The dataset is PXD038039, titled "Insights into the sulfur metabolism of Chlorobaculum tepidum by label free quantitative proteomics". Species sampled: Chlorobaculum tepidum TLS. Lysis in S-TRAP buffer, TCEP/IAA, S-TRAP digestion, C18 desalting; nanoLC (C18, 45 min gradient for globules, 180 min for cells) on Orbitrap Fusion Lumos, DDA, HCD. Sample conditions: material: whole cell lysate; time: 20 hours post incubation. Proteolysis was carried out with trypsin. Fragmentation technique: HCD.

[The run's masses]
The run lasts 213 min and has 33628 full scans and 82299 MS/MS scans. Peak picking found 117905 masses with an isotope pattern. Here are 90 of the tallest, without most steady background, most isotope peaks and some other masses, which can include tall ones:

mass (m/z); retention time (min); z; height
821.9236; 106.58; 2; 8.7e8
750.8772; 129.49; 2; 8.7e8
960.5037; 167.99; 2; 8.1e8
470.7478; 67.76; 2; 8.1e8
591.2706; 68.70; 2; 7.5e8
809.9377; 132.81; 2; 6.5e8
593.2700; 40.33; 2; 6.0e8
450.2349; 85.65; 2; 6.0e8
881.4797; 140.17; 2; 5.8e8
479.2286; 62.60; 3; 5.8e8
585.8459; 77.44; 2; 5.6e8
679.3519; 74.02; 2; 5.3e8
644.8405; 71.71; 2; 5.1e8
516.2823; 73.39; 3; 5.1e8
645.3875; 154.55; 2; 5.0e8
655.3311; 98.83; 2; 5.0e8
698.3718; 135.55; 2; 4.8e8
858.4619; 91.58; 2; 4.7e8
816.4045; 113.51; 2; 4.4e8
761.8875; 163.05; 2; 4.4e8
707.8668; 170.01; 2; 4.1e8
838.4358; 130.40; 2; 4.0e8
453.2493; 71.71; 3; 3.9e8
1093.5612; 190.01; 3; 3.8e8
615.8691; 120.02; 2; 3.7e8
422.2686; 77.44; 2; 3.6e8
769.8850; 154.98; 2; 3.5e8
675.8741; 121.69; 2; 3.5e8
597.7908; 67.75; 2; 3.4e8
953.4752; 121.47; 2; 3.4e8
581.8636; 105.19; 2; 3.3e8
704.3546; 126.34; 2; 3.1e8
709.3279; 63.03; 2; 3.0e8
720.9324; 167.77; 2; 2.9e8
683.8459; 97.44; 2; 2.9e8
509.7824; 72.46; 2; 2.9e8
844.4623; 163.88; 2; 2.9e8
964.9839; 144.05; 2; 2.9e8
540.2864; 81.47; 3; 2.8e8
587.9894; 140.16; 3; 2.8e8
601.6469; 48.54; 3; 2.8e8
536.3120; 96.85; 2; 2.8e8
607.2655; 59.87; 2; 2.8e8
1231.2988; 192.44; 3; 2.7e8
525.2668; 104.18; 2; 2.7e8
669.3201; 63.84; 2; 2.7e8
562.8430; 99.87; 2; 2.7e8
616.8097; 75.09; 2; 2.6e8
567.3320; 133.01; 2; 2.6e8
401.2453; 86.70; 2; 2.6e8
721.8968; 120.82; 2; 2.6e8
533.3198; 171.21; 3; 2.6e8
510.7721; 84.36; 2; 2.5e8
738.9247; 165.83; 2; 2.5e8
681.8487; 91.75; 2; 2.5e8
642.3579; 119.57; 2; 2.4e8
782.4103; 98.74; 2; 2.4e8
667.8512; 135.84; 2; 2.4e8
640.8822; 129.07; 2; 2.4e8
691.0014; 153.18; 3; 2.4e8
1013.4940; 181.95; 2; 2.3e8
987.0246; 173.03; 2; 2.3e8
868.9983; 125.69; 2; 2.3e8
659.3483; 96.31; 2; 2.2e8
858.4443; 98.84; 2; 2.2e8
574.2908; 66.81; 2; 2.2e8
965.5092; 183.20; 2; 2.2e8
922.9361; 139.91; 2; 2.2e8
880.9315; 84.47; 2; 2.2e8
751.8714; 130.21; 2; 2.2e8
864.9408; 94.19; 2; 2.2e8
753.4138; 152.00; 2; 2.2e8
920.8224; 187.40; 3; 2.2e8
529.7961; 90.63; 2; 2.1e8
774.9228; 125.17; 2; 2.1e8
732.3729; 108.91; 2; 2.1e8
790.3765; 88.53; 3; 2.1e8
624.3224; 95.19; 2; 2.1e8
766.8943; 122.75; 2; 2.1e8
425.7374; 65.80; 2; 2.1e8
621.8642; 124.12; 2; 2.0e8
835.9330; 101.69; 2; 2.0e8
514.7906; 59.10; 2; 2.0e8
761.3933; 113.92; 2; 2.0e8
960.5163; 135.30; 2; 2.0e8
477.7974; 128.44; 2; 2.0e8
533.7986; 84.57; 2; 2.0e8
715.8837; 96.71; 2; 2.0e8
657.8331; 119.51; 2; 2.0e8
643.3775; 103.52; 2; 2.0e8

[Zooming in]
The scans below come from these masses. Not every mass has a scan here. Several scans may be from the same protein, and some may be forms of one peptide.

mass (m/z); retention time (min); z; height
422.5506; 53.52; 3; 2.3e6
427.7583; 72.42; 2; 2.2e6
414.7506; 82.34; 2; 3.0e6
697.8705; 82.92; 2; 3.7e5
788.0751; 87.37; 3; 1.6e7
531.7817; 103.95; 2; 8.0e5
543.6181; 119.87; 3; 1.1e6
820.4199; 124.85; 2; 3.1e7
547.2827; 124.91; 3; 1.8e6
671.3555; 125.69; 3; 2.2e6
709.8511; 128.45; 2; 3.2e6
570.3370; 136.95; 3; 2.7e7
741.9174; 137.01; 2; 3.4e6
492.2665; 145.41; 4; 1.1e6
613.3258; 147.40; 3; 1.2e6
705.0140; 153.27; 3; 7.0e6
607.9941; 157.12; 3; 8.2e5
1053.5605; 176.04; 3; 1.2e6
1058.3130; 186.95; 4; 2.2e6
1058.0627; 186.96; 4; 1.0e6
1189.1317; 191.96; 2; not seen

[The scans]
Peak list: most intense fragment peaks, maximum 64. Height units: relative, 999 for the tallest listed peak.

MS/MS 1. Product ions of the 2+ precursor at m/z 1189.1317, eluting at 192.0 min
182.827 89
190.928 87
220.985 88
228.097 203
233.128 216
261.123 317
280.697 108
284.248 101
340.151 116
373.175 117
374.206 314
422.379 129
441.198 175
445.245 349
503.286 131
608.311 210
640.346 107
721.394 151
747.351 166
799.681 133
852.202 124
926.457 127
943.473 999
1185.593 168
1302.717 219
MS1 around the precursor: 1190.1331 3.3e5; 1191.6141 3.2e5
Possible peptides:
* ASSIPYLAYLLEIPVDELNEK | 0.60
* other | 0.40
From: Penicillin-binding protein 2 (mrdA, Q8KEW6), if the peptide is right
Fragment matches: {"503.286": "y4", "747.351": "y6", "943.473": "y8", "1185.593": "y10", "373.175": "y3-NH3", "926.457": "y8-NH3", "228.097": "b3-H2O", "374.206": "IPY internal", "441.198": "PVDE internal", "445.245": "PYLA internal", "608.311": "PYLAY internal", "721.394": "PYLAYL internal"}

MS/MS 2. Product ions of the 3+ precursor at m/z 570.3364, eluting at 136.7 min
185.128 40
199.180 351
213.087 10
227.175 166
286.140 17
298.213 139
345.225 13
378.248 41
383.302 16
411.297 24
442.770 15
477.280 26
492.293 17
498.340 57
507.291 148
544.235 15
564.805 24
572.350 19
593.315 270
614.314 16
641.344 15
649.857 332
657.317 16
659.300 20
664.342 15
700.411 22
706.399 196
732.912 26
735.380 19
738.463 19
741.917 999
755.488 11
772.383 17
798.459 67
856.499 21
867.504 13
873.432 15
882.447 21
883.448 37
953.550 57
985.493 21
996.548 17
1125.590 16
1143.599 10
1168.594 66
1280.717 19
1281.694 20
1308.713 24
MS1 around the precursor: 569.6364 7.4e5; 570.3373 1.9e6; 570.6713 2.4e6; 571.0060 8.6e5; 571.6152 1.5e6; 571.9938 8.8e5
Possible peptides:
* LIALIGDEETRPLIR | 0.99
From: Uncharacterized protein (CT2046, Q8KAV5)
Fragment matches: {"498.340": "y4", "755.488": "y6", "378.248": "y6^2", "442.770": "y7^2", "507.291": "y8^2", "564.805": "y9^2", "593.315": "y10^2", "649.857": "y11^2", "706.399": "y12^2", "741.917": "y13^2", "798.459": "y14^2", "227.175": "b2", "298.213": "b3", "411.297": "b4", "1308.713": "b12", "738.463": "y6-NH3", "867.504": "y7-NH3", "996.548": "y8-NH3", "1168.594": "y10-NH3", "641.344": "y11-NH3^2", "732.912": "y13-H2O^2", "199.180": "a2", "383.302": "a4", "1280.717": "a12", "185.128": "IA internal", "286.140": "IGD internal"}

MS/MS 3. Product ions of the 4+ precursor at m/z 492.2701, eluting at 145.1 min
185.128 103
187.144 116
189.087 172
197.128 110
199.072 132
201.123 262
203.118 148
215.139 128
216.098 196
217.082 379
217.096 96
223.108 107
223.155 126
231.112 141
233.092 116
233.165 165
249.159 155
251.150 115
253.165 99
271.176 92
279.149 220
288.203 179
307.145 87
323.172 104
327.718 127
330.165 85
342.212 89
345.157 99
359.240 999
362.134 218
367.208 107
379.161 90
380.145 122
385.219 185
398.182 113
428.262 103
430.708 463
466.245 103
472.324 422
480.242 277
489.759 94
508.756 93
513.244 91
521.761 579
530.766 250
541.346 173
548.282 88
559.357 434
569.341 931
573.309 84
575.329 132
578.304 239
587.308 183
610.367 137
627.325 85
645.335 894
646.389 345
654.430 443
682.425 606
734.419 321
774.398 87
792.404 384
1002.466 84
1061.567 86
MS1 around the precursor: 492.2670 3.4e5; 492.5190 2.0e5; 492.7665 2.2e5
Possible peptides:
* KM(+15.99)FTAHQVTLFSSIAIR | 0.75
* other | 0.25
From: Uncharacterized protein (CT2046, Q8KAV5), if the peptide is right
Fragment matches: {"288.203": "y2", "359.240": "y3", "472.324": "y4", "559.357": "y5", "646.389": "y6", "430.708": "b7^2", "480.242": "b8^2", "530.766": "b9^2", "587.308": "b10^2", "271.176": "y2-NH3", "342.212": "y3-NH3", "541.346": "y5-H2O", "521.761": "b9-H2O^2", "578.304": "b10-H2O^2"}

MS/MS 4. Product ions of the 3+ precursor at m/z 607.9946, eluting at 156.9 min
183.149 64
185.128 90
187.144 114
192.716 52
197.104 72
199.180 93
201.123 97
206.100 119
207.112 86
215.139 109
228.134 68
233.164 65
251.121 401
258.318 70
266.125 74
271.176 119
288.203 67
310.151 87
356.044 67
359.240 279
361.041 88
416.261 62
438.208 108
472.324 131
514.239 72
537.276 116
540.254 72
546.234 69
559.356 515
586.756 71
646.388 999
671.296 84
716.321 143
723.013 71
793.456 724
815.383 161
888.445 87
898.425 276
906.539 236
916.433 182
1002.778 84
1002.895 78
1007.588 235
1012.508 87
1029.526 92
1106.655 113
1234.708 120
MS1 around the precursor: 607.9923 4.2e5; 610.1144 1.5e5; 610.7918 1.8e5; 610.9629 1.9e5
Possible peptides:
* MFTAHQVTLFSSIAIR | 0.99
From: Uncharacterized protein (CT2046, Q8KAV5)
Fragment matches: {"288.203": "y2", "359.240": "y3", "472.324": "y4", "559.356": "y5", "646.388": "y6", "793.456": "y7", "906.539": "y8", "1007.588": "y9", "1106.655": "y10", "1234.708": "y11", "716.321": "b6", "815.383": "b7", "916.433": "b8", "1029.526": "b9", "271.176": "y2-NH3", "898.425": "b8-H2O", "251.121": "a2", "888.445": "a8", "185.128": "IA internal", "187.144": "TL-CO internal", "201.123": "VT internal", "215.139": "TL internal", "228.134": "QV internal", "266.125": "HQ internal", "310.151": "TAH internal", "438.208": "TAHQ internal"}

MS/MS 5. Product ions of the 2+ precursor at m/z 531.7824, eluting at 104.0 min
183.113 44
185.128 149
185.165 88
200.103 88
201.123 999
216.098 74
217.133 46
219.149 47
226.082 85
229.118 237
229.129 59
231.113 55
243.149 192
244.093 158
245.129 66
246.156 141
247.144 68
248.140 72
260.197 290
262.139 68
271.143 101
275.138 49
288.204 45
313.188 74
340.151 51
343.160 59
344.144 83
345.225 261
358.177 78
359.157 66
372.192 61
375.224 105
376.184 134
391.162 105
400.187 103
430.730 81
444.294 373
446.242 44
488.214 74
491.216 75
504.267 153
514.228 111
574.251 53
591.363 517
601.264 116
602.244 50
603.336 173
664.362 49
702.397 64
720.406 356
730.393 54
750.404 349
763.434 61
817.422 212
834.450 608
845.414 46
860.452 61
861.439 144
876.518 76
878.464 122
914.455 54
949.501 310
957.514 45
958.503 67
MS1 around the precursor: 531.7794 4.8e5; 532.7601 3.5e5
Possible peptides:
* DLNEFVVAR | 0.99
From: Penicillin-binding protein 2 (mrdA, Q8KEW6)
Fragment matches: {"246.156": "y2", "345.225": "y3", "444.294": "y4", "591.363": "y5", "720.406": "y6", "834.450": "y7", "229.118": "b2", "343.160": "b3", "229.129": "y2-NH3", "702.397": "y6-H2O", "601.264": "b5-H2O", "602.244": "b5-NH3", "201.123": "a2", "216.098": "NE-CO internal", "219.149": "FV-CO internal", "226.082": "NE-H2O internal", "244.093": "NE internal", "247.144": "FV internal", "391.162": "NEF internal"}
Likely also present: IAQFVEDLK (2+), giving b2 185.128, y2 260.197, b3 313.188, y3 375.224, y4 504.267, y5 603.336, y6 750.404, y7 878.464, y8 949.501

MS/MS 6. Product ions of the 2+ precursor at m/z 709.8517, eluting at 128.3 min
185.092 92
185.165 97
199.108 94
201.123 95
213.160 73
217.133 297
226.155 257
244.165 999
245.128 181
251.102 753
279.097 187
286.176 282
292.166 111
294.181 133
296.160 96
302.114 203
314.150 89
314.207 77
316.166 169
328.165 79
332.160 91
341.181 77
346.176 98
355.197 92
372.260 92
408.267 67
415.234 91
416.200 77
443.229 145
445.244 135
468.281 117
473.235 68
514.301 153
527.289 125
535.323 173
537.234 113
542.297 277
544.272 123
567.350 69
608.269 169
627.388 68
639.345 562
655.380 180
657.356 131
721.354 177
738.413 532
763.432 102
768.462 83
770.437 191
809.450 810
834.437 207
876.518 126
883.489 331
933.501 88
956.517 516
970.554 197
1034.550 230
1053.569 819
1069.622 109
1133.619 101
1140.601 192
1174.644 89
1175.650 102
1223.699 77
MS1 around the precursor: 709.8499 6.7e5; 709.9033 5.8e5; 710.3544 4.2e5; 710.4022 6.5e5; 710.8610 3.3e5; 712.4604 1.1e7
Possible peptides:
* DYSPFAVSTIYR | 0.99
From: Penicillin-binding protein 2 (mrdA, Q8KEW6)
Fragment matches: {"639.345": "y5", "738.413": "y6", "809.450": "y7", "956.517": "y8", "1053.569": "y9", "527.289": "y9^2", "1140.601": "y10", "279.097": "b2", "251.102": "a2", "314.150": "SPF-H2O internal", "316.166": "PFA internal", "332.160": "SPF internal", "415.234": "PFAV internal"}
Likely also present: TAIVTVLIADQM(+15.99)K (2+), giving b3 286.176, y4 537.234, y5 608.269, y6 721.354, y7 834.437, y8 933.501, y9 1034.550, y10 1133.619

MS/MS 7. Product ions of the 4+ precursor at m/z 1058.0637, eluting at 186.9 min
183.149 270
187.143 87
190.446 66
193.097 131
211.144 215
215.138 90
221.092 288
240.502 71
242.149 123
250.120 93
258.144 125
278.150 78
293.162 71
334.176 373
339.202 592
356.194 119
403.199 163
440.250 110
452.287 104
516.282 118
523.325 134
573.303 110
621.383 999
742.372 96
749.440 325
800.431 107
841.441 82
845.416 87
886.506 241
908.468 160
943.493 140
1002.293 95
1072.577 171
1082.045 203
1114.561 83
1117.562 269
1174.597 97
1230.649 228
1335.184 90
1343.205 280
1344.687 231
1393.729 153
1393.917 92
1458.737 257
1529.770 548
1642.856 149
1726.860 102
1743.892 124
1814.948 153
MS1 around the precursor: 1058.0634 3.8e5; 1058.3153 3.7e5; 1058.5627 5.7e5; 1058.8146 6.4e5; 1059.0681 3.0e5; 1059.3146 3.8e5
Possible peptides:
* GYLVSLGIGQGELGVTPLQLANYAATIANNGTWHQPHIVR | 0.90
From: Penicillin-binding protein 2 (mrdA, Q8KEW6)
Fragment matches: {"621.383": "y5", "749.440": "y6", "886.506": "y7", "1072.577": "y8", "1230.649": "y10", "1344.687": "y11", "1458.737": "y12", "1529.770": "y13", "1642.856": "y14", "1743.892": "y15", "1814.948": "y16", "943.493": "y17^2", "1082.045": "y19^2", "1117.562": "y20^2", "1343.205": "y24^2", "1393.729": "y25^2", "221.092": "b2", "334.176": "b3", "193.097": "a2", "183.149": "PL-CO internal", "187.143": "TI-CO internal", "211.144": "PL internal", "215.138": "TI internal", "242.149": "LQ internal", "258.144": "SLG internal", "339.202": "PLQ internal", "356.194": "GIGQ internal", "440.250": "TPLQ internal", "452.287": "PLQL internal", "523.325": "PLQLA internal"}

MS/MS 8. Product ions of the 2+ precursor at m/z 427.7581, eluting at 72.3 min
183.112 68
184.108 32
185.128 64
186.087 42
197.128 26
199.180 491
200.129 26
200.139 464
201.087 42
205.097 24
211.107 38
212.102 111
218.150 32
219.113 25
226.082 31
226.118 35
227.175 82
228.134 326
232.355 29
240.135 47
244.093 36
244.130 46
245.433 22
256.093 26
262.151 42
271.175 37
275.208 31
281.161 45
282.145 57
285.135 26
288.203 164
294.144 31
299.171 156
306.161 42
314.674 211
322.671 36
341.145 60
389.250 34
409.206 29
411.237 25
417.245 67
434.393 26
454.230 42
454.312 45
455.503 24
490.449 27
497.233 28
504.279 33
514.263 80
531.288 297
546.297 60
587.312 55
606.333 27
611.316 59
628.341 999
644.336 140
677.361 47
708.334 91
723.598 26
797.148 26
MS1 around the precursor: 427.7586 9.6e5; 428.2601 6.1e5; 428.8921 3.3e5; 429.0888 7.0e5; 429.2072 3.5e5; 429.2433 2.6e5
Possible peptides:
* IIPNELR | 0.98
From: Penicillin-binding protein 2 (mrdA, Q8KEW6)
Fragment matches: {"288.203": "y2", "417.245": "y3", "531.288": "y4", "628.341": "y5", "314.674": "y5^2", "227.175": "b2", "271.175": "y2-NH3", "514.263": "y4-NH3", "611.316": "y5-NH3", "306.161": "y5-NH3^2", "199.180": "a2", "184.108": "PN-CO internal", "212.102": "PN internal", "226.082": "NE-H2O internal", "244.093": "NE internal", "341.145": "PNE internal", "454.230": "IPNE internal"}

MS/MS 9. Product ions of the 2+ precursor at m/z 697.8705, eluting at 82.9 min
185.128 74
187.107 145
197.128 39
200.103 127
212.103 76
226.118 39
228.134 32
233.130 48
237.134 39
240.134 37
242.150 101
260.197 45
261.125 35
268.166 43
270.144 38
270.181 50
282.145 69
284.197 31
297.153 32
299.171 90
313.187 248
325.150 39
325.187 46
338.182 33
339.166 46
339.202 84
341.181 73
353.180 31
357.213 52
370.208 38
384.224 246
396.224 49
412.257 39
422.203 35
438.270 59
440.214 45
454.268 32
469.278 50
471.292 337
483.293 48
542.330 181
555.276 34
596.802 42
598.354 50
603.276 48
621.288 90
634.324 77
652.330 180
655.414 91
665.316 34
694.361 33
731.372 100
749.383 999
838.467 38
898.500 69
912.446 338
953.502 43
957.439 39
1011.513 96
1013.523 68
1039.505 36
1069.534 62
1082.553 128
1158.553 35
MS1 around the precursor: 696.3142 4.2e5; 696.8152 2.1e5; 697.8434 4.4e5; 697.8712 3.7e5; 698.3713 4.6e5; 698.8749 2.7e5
Possible peptides:
* AIQAVYPPGSTYK | 0.99
From: Penicillin-binding protein 2 (mrdA, Q8KEW6)
Fragment matches: {"555.276": "y5", "652.330": "y6", "749.383": "y7", "912.446": "y8", "1011.513": "y9", "1082.553": "y10", "185.128": "b2", "313.187": "b3", "384.224": "b4", "483.293": "b5", "634.324": "y6-H2O", "731.372": "y7-H2O", "596.802": "y11-H2O^2", "200.103": "QA internal", "233.130": "YP-CO internal", "242.150": "IQ internal", "261.125": "YP internal", "299.171": "QAV internal", "339.166": "PPGS internal", "412.257": "IQAV internal", "440.214": "PPGST internal", "603.276": "PPGSTY internal"}

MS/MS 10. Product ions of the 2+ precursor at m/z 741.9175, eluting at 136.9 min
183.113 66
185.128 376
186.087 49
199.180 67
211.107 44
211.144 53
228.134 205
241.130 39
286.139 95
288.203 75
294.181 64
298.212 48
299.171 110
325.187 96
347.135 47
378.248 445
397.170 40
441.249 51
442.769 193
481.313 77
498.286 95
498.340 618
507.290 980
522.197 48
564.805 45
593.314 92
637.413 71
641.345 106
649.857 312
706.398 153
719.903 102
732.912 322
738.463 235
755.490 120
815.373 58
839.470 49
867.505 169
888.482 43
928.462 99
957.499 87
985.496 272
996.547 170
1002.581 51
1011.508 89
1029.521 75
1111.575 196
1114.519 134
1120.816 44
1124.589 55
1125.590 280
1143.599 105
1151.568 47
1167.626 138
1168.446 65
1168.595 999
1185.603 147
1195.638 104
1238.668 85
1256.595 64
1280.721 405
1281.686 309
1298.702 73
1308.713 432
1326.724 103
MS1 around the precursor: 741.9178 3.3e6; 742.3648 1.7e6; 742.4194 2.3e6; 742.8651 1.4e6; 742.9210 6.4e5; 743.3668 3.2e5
Against scan 2, the neutral mass is about 226.17 Da lighter. Recurring here: scan 2's y6, y6^2, y7^2, y8^2, y9^2, y10^2, y11^2 and y12^2. Moved by the same mass: scan 2's b4 to 185.128 (b2 here).
Possible peptides:
* ALIGDEETRPLIR | 0.99
From: Uncharacterized protein (CT2046, Q8KAV5)
Fragment matches: {"288.203": "y2", "498.340": "y4", "755.490": "y6", "378.248": "y6^2", "442.769": "y7^2", "507.290": "y8^2", "564.805": "y9^2", "593.314": "y10^2", "1298.702": "y11", "649.857": "y11^2", "706.398": "y12^2", "185.128": "b2", "298.212": "b3", "985.496": "b9", "1195.638": "b11", "1308.713": "b12", "481.313": "y4-NH3", "637.413": "y5-NH3", "738.463": "y6-NH3", "867.505": "y7-NH3", "996.547": "y8-NH3", "498.286": "y8-H2O^2", "1111.575": "y9-NH3", "1168.595": "y10-NH3", "1281.686": "y11-NH3", "641.345": "y11-NH3^2", "957.499": "a9", "1280.721": "a12", "732.912": "precursor-H2O^2", "211.144": "PL internal", "286.139": "IGD internal"}

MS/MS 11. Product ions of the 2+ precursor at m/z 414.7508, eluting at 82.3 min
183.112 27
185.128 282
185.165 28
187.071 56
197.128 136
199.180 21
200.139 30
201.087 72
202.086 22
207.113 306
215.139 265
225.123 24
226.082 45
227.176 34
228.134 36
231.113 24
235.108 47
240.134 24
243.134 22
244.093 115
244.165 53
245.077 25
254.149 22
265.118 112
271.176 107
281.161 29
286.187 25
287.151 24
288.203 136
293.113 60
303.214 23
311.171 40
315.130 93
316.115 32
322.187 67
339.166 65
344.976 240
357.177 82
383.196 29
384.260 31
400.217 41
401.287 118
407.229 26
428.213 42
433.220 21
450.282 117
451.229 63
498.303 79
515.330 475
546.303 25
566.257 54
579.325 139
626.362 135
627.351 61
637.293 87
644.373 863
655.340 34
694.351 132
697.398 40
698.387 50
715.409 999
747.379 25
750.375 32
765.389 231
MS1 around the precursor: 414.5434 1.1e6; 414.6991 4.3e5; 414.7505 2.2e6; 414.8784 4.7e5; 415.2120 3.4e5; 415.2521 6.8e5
Possible peptides:
* LAENLLR | 0.99
From: Penicillin-binding protein 2 (mrdA, Q8KEW6)
Fragment matches: {"288.203": "y2", "401.287": "y3", "515.330": "y4", "644.373": "y5", "715.409": "y6", "185.128": "b2", "428.213": "b4", "271.176": "y2-NH3", "384.260": "y3-NH3", "498.303": "y4-NH3", "626.362": "y5-H2O", "627.351": "y5-NH3", "697.398": "y6-H2O", "698.387": "y6-NH3", "400.217": "a4", "199.180": "LL-CO internal", "200.139": "NL-CO internal", "201.087": "AE internal", "226.082": "EN-H2O internal", "227.176": "LL internal", "228.134": "NL internal", "244.093": "EN internal", "315.130": "AEN internal", "339.166": "ENL-H2O internal", "357.177": "ENL internal"}
Likely also present: AYEIADEFRK (3+), giving b2 235.108, y2 303.214, y3 450.282, y4 579.325, y5 694.351, y6 765.389

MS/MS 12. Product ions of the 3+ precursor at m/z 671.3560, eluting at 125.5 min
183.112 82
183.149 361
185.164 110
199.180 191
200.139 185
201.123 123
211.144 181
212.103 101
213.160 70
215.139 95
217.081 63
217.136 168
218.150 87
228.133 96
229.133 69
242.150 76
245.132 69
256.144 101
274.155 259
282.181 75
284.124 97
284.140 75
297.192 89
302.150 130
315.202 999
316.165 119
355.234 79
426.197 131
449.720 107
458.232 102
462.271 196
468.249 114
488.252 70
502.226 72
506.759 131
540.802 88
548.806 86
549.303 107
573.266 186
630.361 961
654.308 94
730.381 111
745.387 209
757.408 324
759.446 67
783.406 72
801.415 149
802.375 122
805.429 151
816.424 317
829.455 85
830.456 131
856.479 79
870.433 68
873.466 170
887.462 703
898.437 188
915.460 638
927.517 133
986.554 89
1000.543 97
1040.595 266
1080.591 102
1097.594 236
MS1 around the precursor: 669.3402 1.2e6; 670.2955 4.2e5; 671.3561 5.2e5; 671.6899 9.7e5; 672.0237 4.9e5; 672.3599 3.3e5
Possible peptides:
* IMKDIEANPLAADPAFPAK | 0.99
From: Uncharacterized protein (CT2046, Q8KAV5)
Fragment matches: {"218.150": "y2", "315.202": "y3", "462.271": "y4", "630.361": "y6", "745.387": "y7", "816.424": "y8", "887.462": "y9", "1000.543": "y10", "1097.594": "y11", "549.303": "y11^2", "245.132": "b2", "488.252": "b4", "730.381": "b6", "801.415": "b7", "915.460": "b8", "458.232": "b8^2", "506.759": "b9^2", "200.139": "y2-H2O", "201.123": "y2-NH3", "297.192": "y3-H2O", "870.433": "y9-NH3", "783.406": "b7-H2O", "898.437": "b8-NH3", "449.720": "b8-NH3^2", "217.136": "a2", "183.149": "PL-CO internal", "211.144": "PL internal", "212.103": "NP internal", "282.181": "PLA internal", "284.124": "ADP internal", "316.165": "PAF internal"}

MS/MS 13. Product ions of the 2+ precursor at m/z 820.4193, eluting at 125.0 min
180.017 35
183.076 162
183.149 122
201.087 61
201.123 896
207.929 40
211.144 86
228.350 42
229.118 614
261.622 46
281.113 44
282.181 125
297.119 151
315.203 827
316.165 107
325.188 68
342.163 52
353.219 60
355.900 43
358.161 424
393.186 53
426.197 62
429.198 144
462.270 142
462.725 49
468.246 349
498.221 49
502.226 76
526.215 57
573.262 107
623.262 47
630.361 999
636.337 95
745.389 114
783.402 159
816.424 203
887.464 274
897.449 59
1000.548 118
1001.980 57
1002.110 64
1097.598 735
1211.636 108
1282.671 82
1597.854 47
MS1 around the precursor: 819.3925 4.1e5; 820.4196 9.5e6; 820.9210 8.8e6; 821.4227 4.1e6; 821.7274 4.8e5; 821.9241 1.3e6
Compared with scan 12, the neutral mass is about 372.22 Da lighter. Shared peaks include scan 12's y3, y4, y6, y7, y8, y9, y10 and y11. Shifted by that mass: scan 12's b6 to 358.161 (b3 here), b7 to 429.198 (b4 here).
Possible peptides:
* DIEANPLAADPAFPAK | 0.99
From: Uncharacterized protein (CT2046, Q8KAV5)
Fragment matches: {"315.203": "y3", "462.270": "y4", "630.361": "y6", "745.389": "y7", "816.424": "y8", "887.464": "y9", "1000.548": "y10", "1097.598": "y11", "1211.636": "y12", "1282.671": "y13", "229.118": "b2", "358.161": "b3", "429.198": "b4", "526.215": "b5-NH3", "623.262": "b6-NH3", "201.123": "a2", "183.076": "EA-H2O internal", "183.149": "PL-CO internal", "201.087": "EA internal", "211.144": "PL internal", "282.181": "PLA internal", "316.165": "PAF internal", "325.188": "NPL internal", "353.219": "PLAA internal", "468.246": "PLAAD internal"}

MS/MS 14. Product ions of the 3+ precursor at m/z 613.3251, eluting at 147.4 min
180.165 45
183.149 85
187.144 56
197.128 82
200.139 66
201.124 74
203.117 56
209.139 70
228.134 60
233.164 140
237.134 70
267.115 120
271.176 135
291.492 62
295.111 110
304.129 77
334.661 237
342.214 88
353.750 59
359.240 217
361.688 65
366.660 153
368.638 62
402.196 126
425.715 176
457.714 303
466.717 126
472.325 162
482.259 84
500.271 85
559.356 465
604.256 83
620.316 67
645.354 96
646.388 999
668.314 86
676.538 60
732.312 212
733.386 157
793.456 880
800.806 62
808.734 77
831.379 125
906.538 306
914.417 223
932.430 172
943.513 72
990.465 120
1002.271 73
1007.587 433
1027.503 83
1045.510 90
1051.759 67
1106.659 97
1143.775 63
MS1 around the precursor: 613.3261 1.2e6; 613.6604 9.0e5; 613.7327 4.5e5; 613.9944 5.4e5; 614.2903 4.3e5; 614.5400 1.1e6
Compared with scan 4, this peptide measures about 15.99 Da heavier. The peaks in common include that scan's y3, y4, y5, y6, y7, y8, y9 and y10. Moved by the same mass: scan 4's b6 to 732.312, b7 to 831.379, b8 to 932.430, b9 to 1045.510.
Possible peptides:
* M(+15.99)FTAHQVTLFSSIAIR | 0.99
From: Uncharacterized protein (CT2046, Q8KAV5)
Fragment matches: {"359.240": "y3", "472.325": "y4", "559.356": "y5", "646.388": "y6", "793.456": "y7", "906.538": "y8", "1007.587": "y9", "1106.659": "y10", "295.111": "b2", "604.256": "b5", "732.312": "b6", "366.660": "b6^2", "831.379": "b7", "932.430": "b8", "466.717": "b8^2", "1045.510": "b9", "271.176": "y2-NH3", "342.214": "y3-NH3", "668.314": "b6-CH4SO", "914.417": "b8-H2O", "457.714": "b8-H2O^2", "1027.503": "b9-H2O", "267.115": "a2", "200.139": "QV-CO internal", "201.124": "VT internal", "228.134": "QV internal"}

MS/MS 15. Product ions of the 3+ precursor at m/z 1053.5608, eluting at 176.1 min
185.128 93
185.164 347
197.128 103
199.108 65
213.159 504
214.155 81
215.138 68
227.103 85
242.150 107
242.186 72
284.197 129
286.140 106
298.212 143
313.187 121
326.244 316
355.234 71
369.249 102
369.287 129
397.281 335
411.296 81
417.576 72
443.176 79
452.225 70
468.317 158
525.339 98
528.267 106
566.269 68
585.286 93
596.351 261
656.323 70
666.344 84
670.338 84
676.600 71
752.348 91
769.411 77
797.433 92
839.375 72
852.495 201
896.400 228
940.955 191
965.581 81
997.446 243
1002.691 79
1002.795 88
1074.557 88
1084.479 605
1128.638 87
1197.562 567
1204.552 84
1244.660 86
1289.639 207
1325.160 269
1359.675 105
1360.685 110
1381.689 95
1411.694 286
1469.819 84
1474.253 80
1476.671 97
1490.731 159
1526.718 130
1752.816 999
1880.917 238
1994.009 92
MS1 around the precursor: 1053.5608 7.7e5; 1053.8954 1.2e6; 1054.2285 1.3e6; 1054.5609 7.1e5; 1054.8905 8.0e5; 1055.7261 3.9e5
Possible peptides:
* LVLAIAGLEEGVIKPEDTIISTGSWNYGGR | 0.99
From: Penicillin-binding protein 2 (mrdA, Q8KEW6)
Fragment matches: {"452.225": "y4", "566.269": "y5", "752.348": "y6", "839.375": "y7", "896.400": "y8", "997.446": "y9", "1084.479": "y10", "1197.562": "y11", "1411.694": "y13", "1526.718": "y14", "1752.816": "y16", "1880.917": "y17", "940.955": "y17^2", "1994.009": "y18", "1289.639": "y24^2", "1325.160": "y25^2", "1381.689": "y26^2", "213.159": "b2", "326.244": "b3", "397.281": "b4", "185.164": "a2", "369.287": "a4", "185.128": "LA internal", "197.128": "TI-H2O internal", "199.108": "PE-CO internal", "215.138": "TI internal", "227.103": "PE internal", "242.150": "IAG internal", "242.186": "IK internal", "284.197": "VLA internal", "286.140": "EGV internal", "298.212": "LAI internal", "313.187": "AIAG internal", "355.234": "IAGL internal", "369.249": "LAIA internal", "443.176": "PEDT internal"}

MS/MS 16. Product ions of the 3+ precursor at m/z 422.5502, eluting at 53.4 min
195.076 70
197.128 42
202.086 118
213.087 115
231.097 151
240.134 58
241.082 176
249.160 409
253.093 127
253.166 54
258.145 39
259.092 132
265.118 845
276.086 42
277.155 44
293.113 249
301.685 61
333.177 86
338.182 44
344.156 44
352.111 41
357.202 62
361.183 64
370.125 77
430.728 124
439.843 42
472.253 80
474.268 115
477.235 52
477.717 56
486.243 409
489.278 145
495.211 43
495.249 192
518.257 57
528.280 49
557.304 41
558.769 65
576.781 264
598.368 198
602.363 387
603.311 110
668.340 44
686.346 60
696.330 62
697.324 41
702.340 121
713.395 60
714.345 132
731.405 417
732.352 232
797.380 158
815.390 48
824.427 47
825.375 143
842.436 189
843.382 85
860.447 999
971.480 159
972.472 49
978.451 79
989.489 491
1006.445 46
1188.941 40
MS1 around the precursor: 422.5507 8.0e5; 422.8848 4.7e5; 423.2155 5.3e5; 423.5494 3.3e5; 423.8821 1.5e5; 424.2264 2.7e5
Possible peptides:
* IYEEELRGEK | 0.99
From: Penicillin-binding protein 2 (mrdA, Q8KEW6)
Fragment matches: {"333.177": "y3", "489.278": "y4", "602.363": "y5", "301.685": "y5^2", "731.405": "y6", "860.447": "y7", "430.728": "y7^2", "989.489": "y8", "495.249": "y8^2", "576.781": "y9^2", "277.155": "b2", "258.145": "y2-H2O", "472.253": "y4-NH3", "713.395": "y6-H2O", "357.202": "y6-H2O^2", "842.436": "y7-H2O", "971.480": "y8-H2O", "486.243": "y8-H2O^2", "972.472": "b8-H2O", "249.160": "a2", "231.097": "EE-CO internal", "241.082": "EE-H2O internal", "259.092": "EE internal", "265.118": "YE-CO internal", "293.113": "YE internal", "528.280": "EELR internal"}

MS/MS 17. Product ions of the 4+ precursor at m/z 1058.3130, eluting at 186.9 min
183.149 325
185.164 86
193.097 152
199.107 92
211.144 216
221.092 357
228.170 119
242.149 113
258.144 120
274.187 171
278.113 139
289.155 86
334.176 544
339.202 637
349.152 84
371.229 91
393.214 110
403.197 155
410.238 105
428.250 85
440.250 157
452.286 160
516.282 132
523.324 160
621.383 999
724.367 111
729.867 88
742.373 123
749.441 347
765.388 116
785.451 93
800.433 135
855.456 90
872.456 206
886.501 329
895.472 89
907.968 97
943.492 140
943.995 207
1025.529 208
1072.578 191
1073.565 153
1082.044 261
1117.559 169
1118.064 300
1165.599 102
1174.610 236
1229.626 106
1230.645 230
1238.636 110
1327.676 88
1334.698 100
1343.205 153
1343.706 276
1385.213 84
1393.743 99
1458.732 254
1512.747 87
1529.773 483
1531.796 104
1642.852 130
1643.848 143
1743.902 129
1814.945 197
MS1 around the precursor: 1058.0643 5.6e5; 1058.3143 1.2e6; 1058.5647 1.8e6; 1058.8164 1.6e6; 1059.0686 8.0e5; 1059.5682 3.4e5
Possible peptides:
* GYLVSLGIGQGELGVTPLQLANYAATIANNGTWHQPHIVR as its M+1 isotope | 0.90
From: Penicillin-binding protein 2 (mrdA, Q8KEW6)
Fragment matches: {"274.187": "y2", "621.383": "y5", "749.441": "y6", "886.501": "y7", "1072.578": "y8", "1230.645": "y10", "1458.732": "y12", "729.867": "y12^2", "1529.773": "y13", "765.388": "y13^2", "1642.852": "y14", "1743.902": "y15", "872.456": "y15^2", "1814.945": "y16", "907.968": "y16^2", "943.492": "y17^2", "1082.044": "y19^2", "1117.559": "y20^2", "1343.205": "y24^2", "221.092": "b2", "334.176": "b3", "1174.610": "b12", "1512.747": "y13-NH3", "1165.599": "y21-NH3^2", "1229.626": "y22-NH3^2", "1334.698": "y24-NH3^2", "1385.213": "y25-NH3^2", "785.451": "b8-H2O", "193.097": "a2", "183.149": "PL-CO internal", "199.107": "TP internal", "211.144": "PL internal", "242.149": "LQ internal", "258.144": "SLG internal", "278.113": "NY internal", "339.202": "PLQ internal", "349.152": "ANY internal", "371.229": "SLGI internal", "440.250": "TPLQ internal", "452.286": "PLQL internal", "523.324": "PLQLA internal", "943.995": "y17^2 iso1", "1118.064": "y20^2 iso1", "1343.706": "y24^2 iso1", "1643.848": "y14 iso1"}

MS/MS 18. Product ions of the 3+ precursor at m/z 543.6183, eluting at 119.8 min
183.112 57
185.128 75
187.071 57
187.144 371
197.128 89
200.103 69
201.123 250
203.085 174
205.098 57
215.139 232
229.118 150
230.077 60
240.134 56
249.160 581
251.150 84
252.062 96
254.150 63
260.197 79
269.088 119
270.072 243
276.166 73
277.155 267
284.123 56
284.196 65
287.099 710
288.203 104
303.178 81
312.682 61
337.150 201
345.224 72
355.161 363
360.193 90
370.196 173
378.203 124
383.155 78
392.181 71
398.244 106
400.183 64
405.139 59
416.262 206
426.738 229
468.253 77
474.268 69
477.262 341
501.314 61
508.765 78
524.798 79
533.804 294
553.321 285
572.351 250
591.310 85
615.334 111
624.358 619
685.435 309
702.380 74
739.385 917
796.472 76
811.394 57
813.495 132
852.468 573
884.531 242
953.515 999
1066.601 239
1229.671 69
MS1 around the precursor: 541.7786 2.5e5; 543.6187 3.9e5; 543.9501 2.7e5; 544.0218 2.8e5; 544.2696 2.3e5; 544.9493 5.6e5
Possible peptides:
* GNDLYLTIDAHLQR | 0.99
From: Penicillin-binding protein 2 (mrdA, Q8KEW6)
Fragment matches: {"303.178": "y2", "416.262": "y3", "553.321": "y4", "624.358": "y5", "312.682": "y5^2", "739.385": "y6", "370.196": "y6^2", "852.468": "y7", "426.738": "y7^2", "953.515": "y8", "477.262": "y8^2", "1066.601": "y9", "533.804": "y9^2", "1229.671": "y10", "615.334": "y10^2", "287.099": "b3", "400.183": "b4", "468.253": "y8-H2O^2", "524.798": "y9-H2O^2", "269.088": "b3-H2O", "270.072": "b3-NH3", "383.155": "b4-NH3", "187.071": "DA internal", "187.144": "LT-CO internal", "197.128": "LT-H2O internal", "201.123": "DL-CO internal", "215.139": "LT internal", "229.118": "DL internal", "230.077": "ND internal", "249.160": "LY-CO internal", "251.150": "HL internal", "277.155": "LY internal", "360.193": "YLT-H2O internal", "378.203": "YLT internal", "392.181": "DLY internal"}

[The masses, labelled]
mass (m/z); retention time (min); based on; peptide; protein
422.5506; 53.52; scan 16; IYEEELRGEK; mrdA
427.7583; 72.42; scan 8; IIPNELR; mrdA
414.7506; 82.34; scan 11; LAENLLR; mrdA
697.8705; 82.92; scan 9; AIQAVYPPGSTYK; mrdA
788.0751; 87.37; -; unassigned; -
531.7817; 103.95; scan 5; DLNEFVVAR; mrdA
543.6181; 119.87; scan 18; GNDLYLTIDAHLQR; mrdA
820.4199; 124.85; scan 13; DIEANPLAADPAFPAK; Uncharacterized protein (Q8KAV5)
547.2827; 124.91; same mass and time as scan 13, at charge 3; DIEANPLAADPAFPAK; Uncharacterized protein (Q8KAV5)
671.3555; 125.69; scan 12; IMKDIEANPLAADPAFPAK; Uncharacterized protein (Q8KAV5)
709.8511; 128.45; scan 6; DYSPFAVSTIYR; mrdA
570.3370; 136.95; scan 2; LIALIGDEETRPLIR; Uncharacterized protein (Q8KAV5)
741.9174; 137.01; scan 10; ALIGDEETRPLIR; Uncharacterized protein (Q8KAV5)
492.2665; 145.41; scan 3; KM(+15.99)FTAHQVTLFSSIAIR (uncertain); Uncharacterized protein (Q8KAV5), if the peptide is right
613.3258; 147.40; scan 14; M(+15.99)FTAHQVTLFSSIAIR; Uncharacterized protein (Q8KAV5)
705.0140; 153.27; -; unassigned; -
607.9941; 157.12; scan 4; MFTAHQVTLFSSIAIR; Uncharacterized protein (Q8KAV5)
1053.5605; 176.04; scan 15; LVLAIAGLEEGVIKPEDTIISTGSWNYGGR; mrdA
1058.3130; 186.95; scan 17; GYLVSLGIGQGELGVTPLQLANYAATIANNGTWHQPHIVR as its M+1 isotope; mrdA
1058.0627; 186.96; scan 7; GYLVSLGIGQGELGVTPLQLANYAATIANNGTWHQPHIVR; mrdA
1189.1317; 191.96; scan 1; ASSIPYLAYLLEIPVDELNEK (uncertain); mrdA, if the peptide is right

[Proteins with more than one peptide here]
- Scans 2, 4, 10, 12, 13 and 14: 5 peptides of Uncharacterized protein (CT2046, Q8KAV5). These scans cover residues 3-17, 19-34 and 74-92 of its 102 residues. Scan 3 may belong here too.
- Scans 5, 6, 7, 8, 9, 11, 15, 16, 17 and 18: 9 peptides of Penicillin-binding protein 2 (mrdA, Q8KEW6). These scans cover residues 75-81, 108-128, 192-201, 230-250, 306-348 and 430-469 of its 631 residues. Scan 1 may belong here too.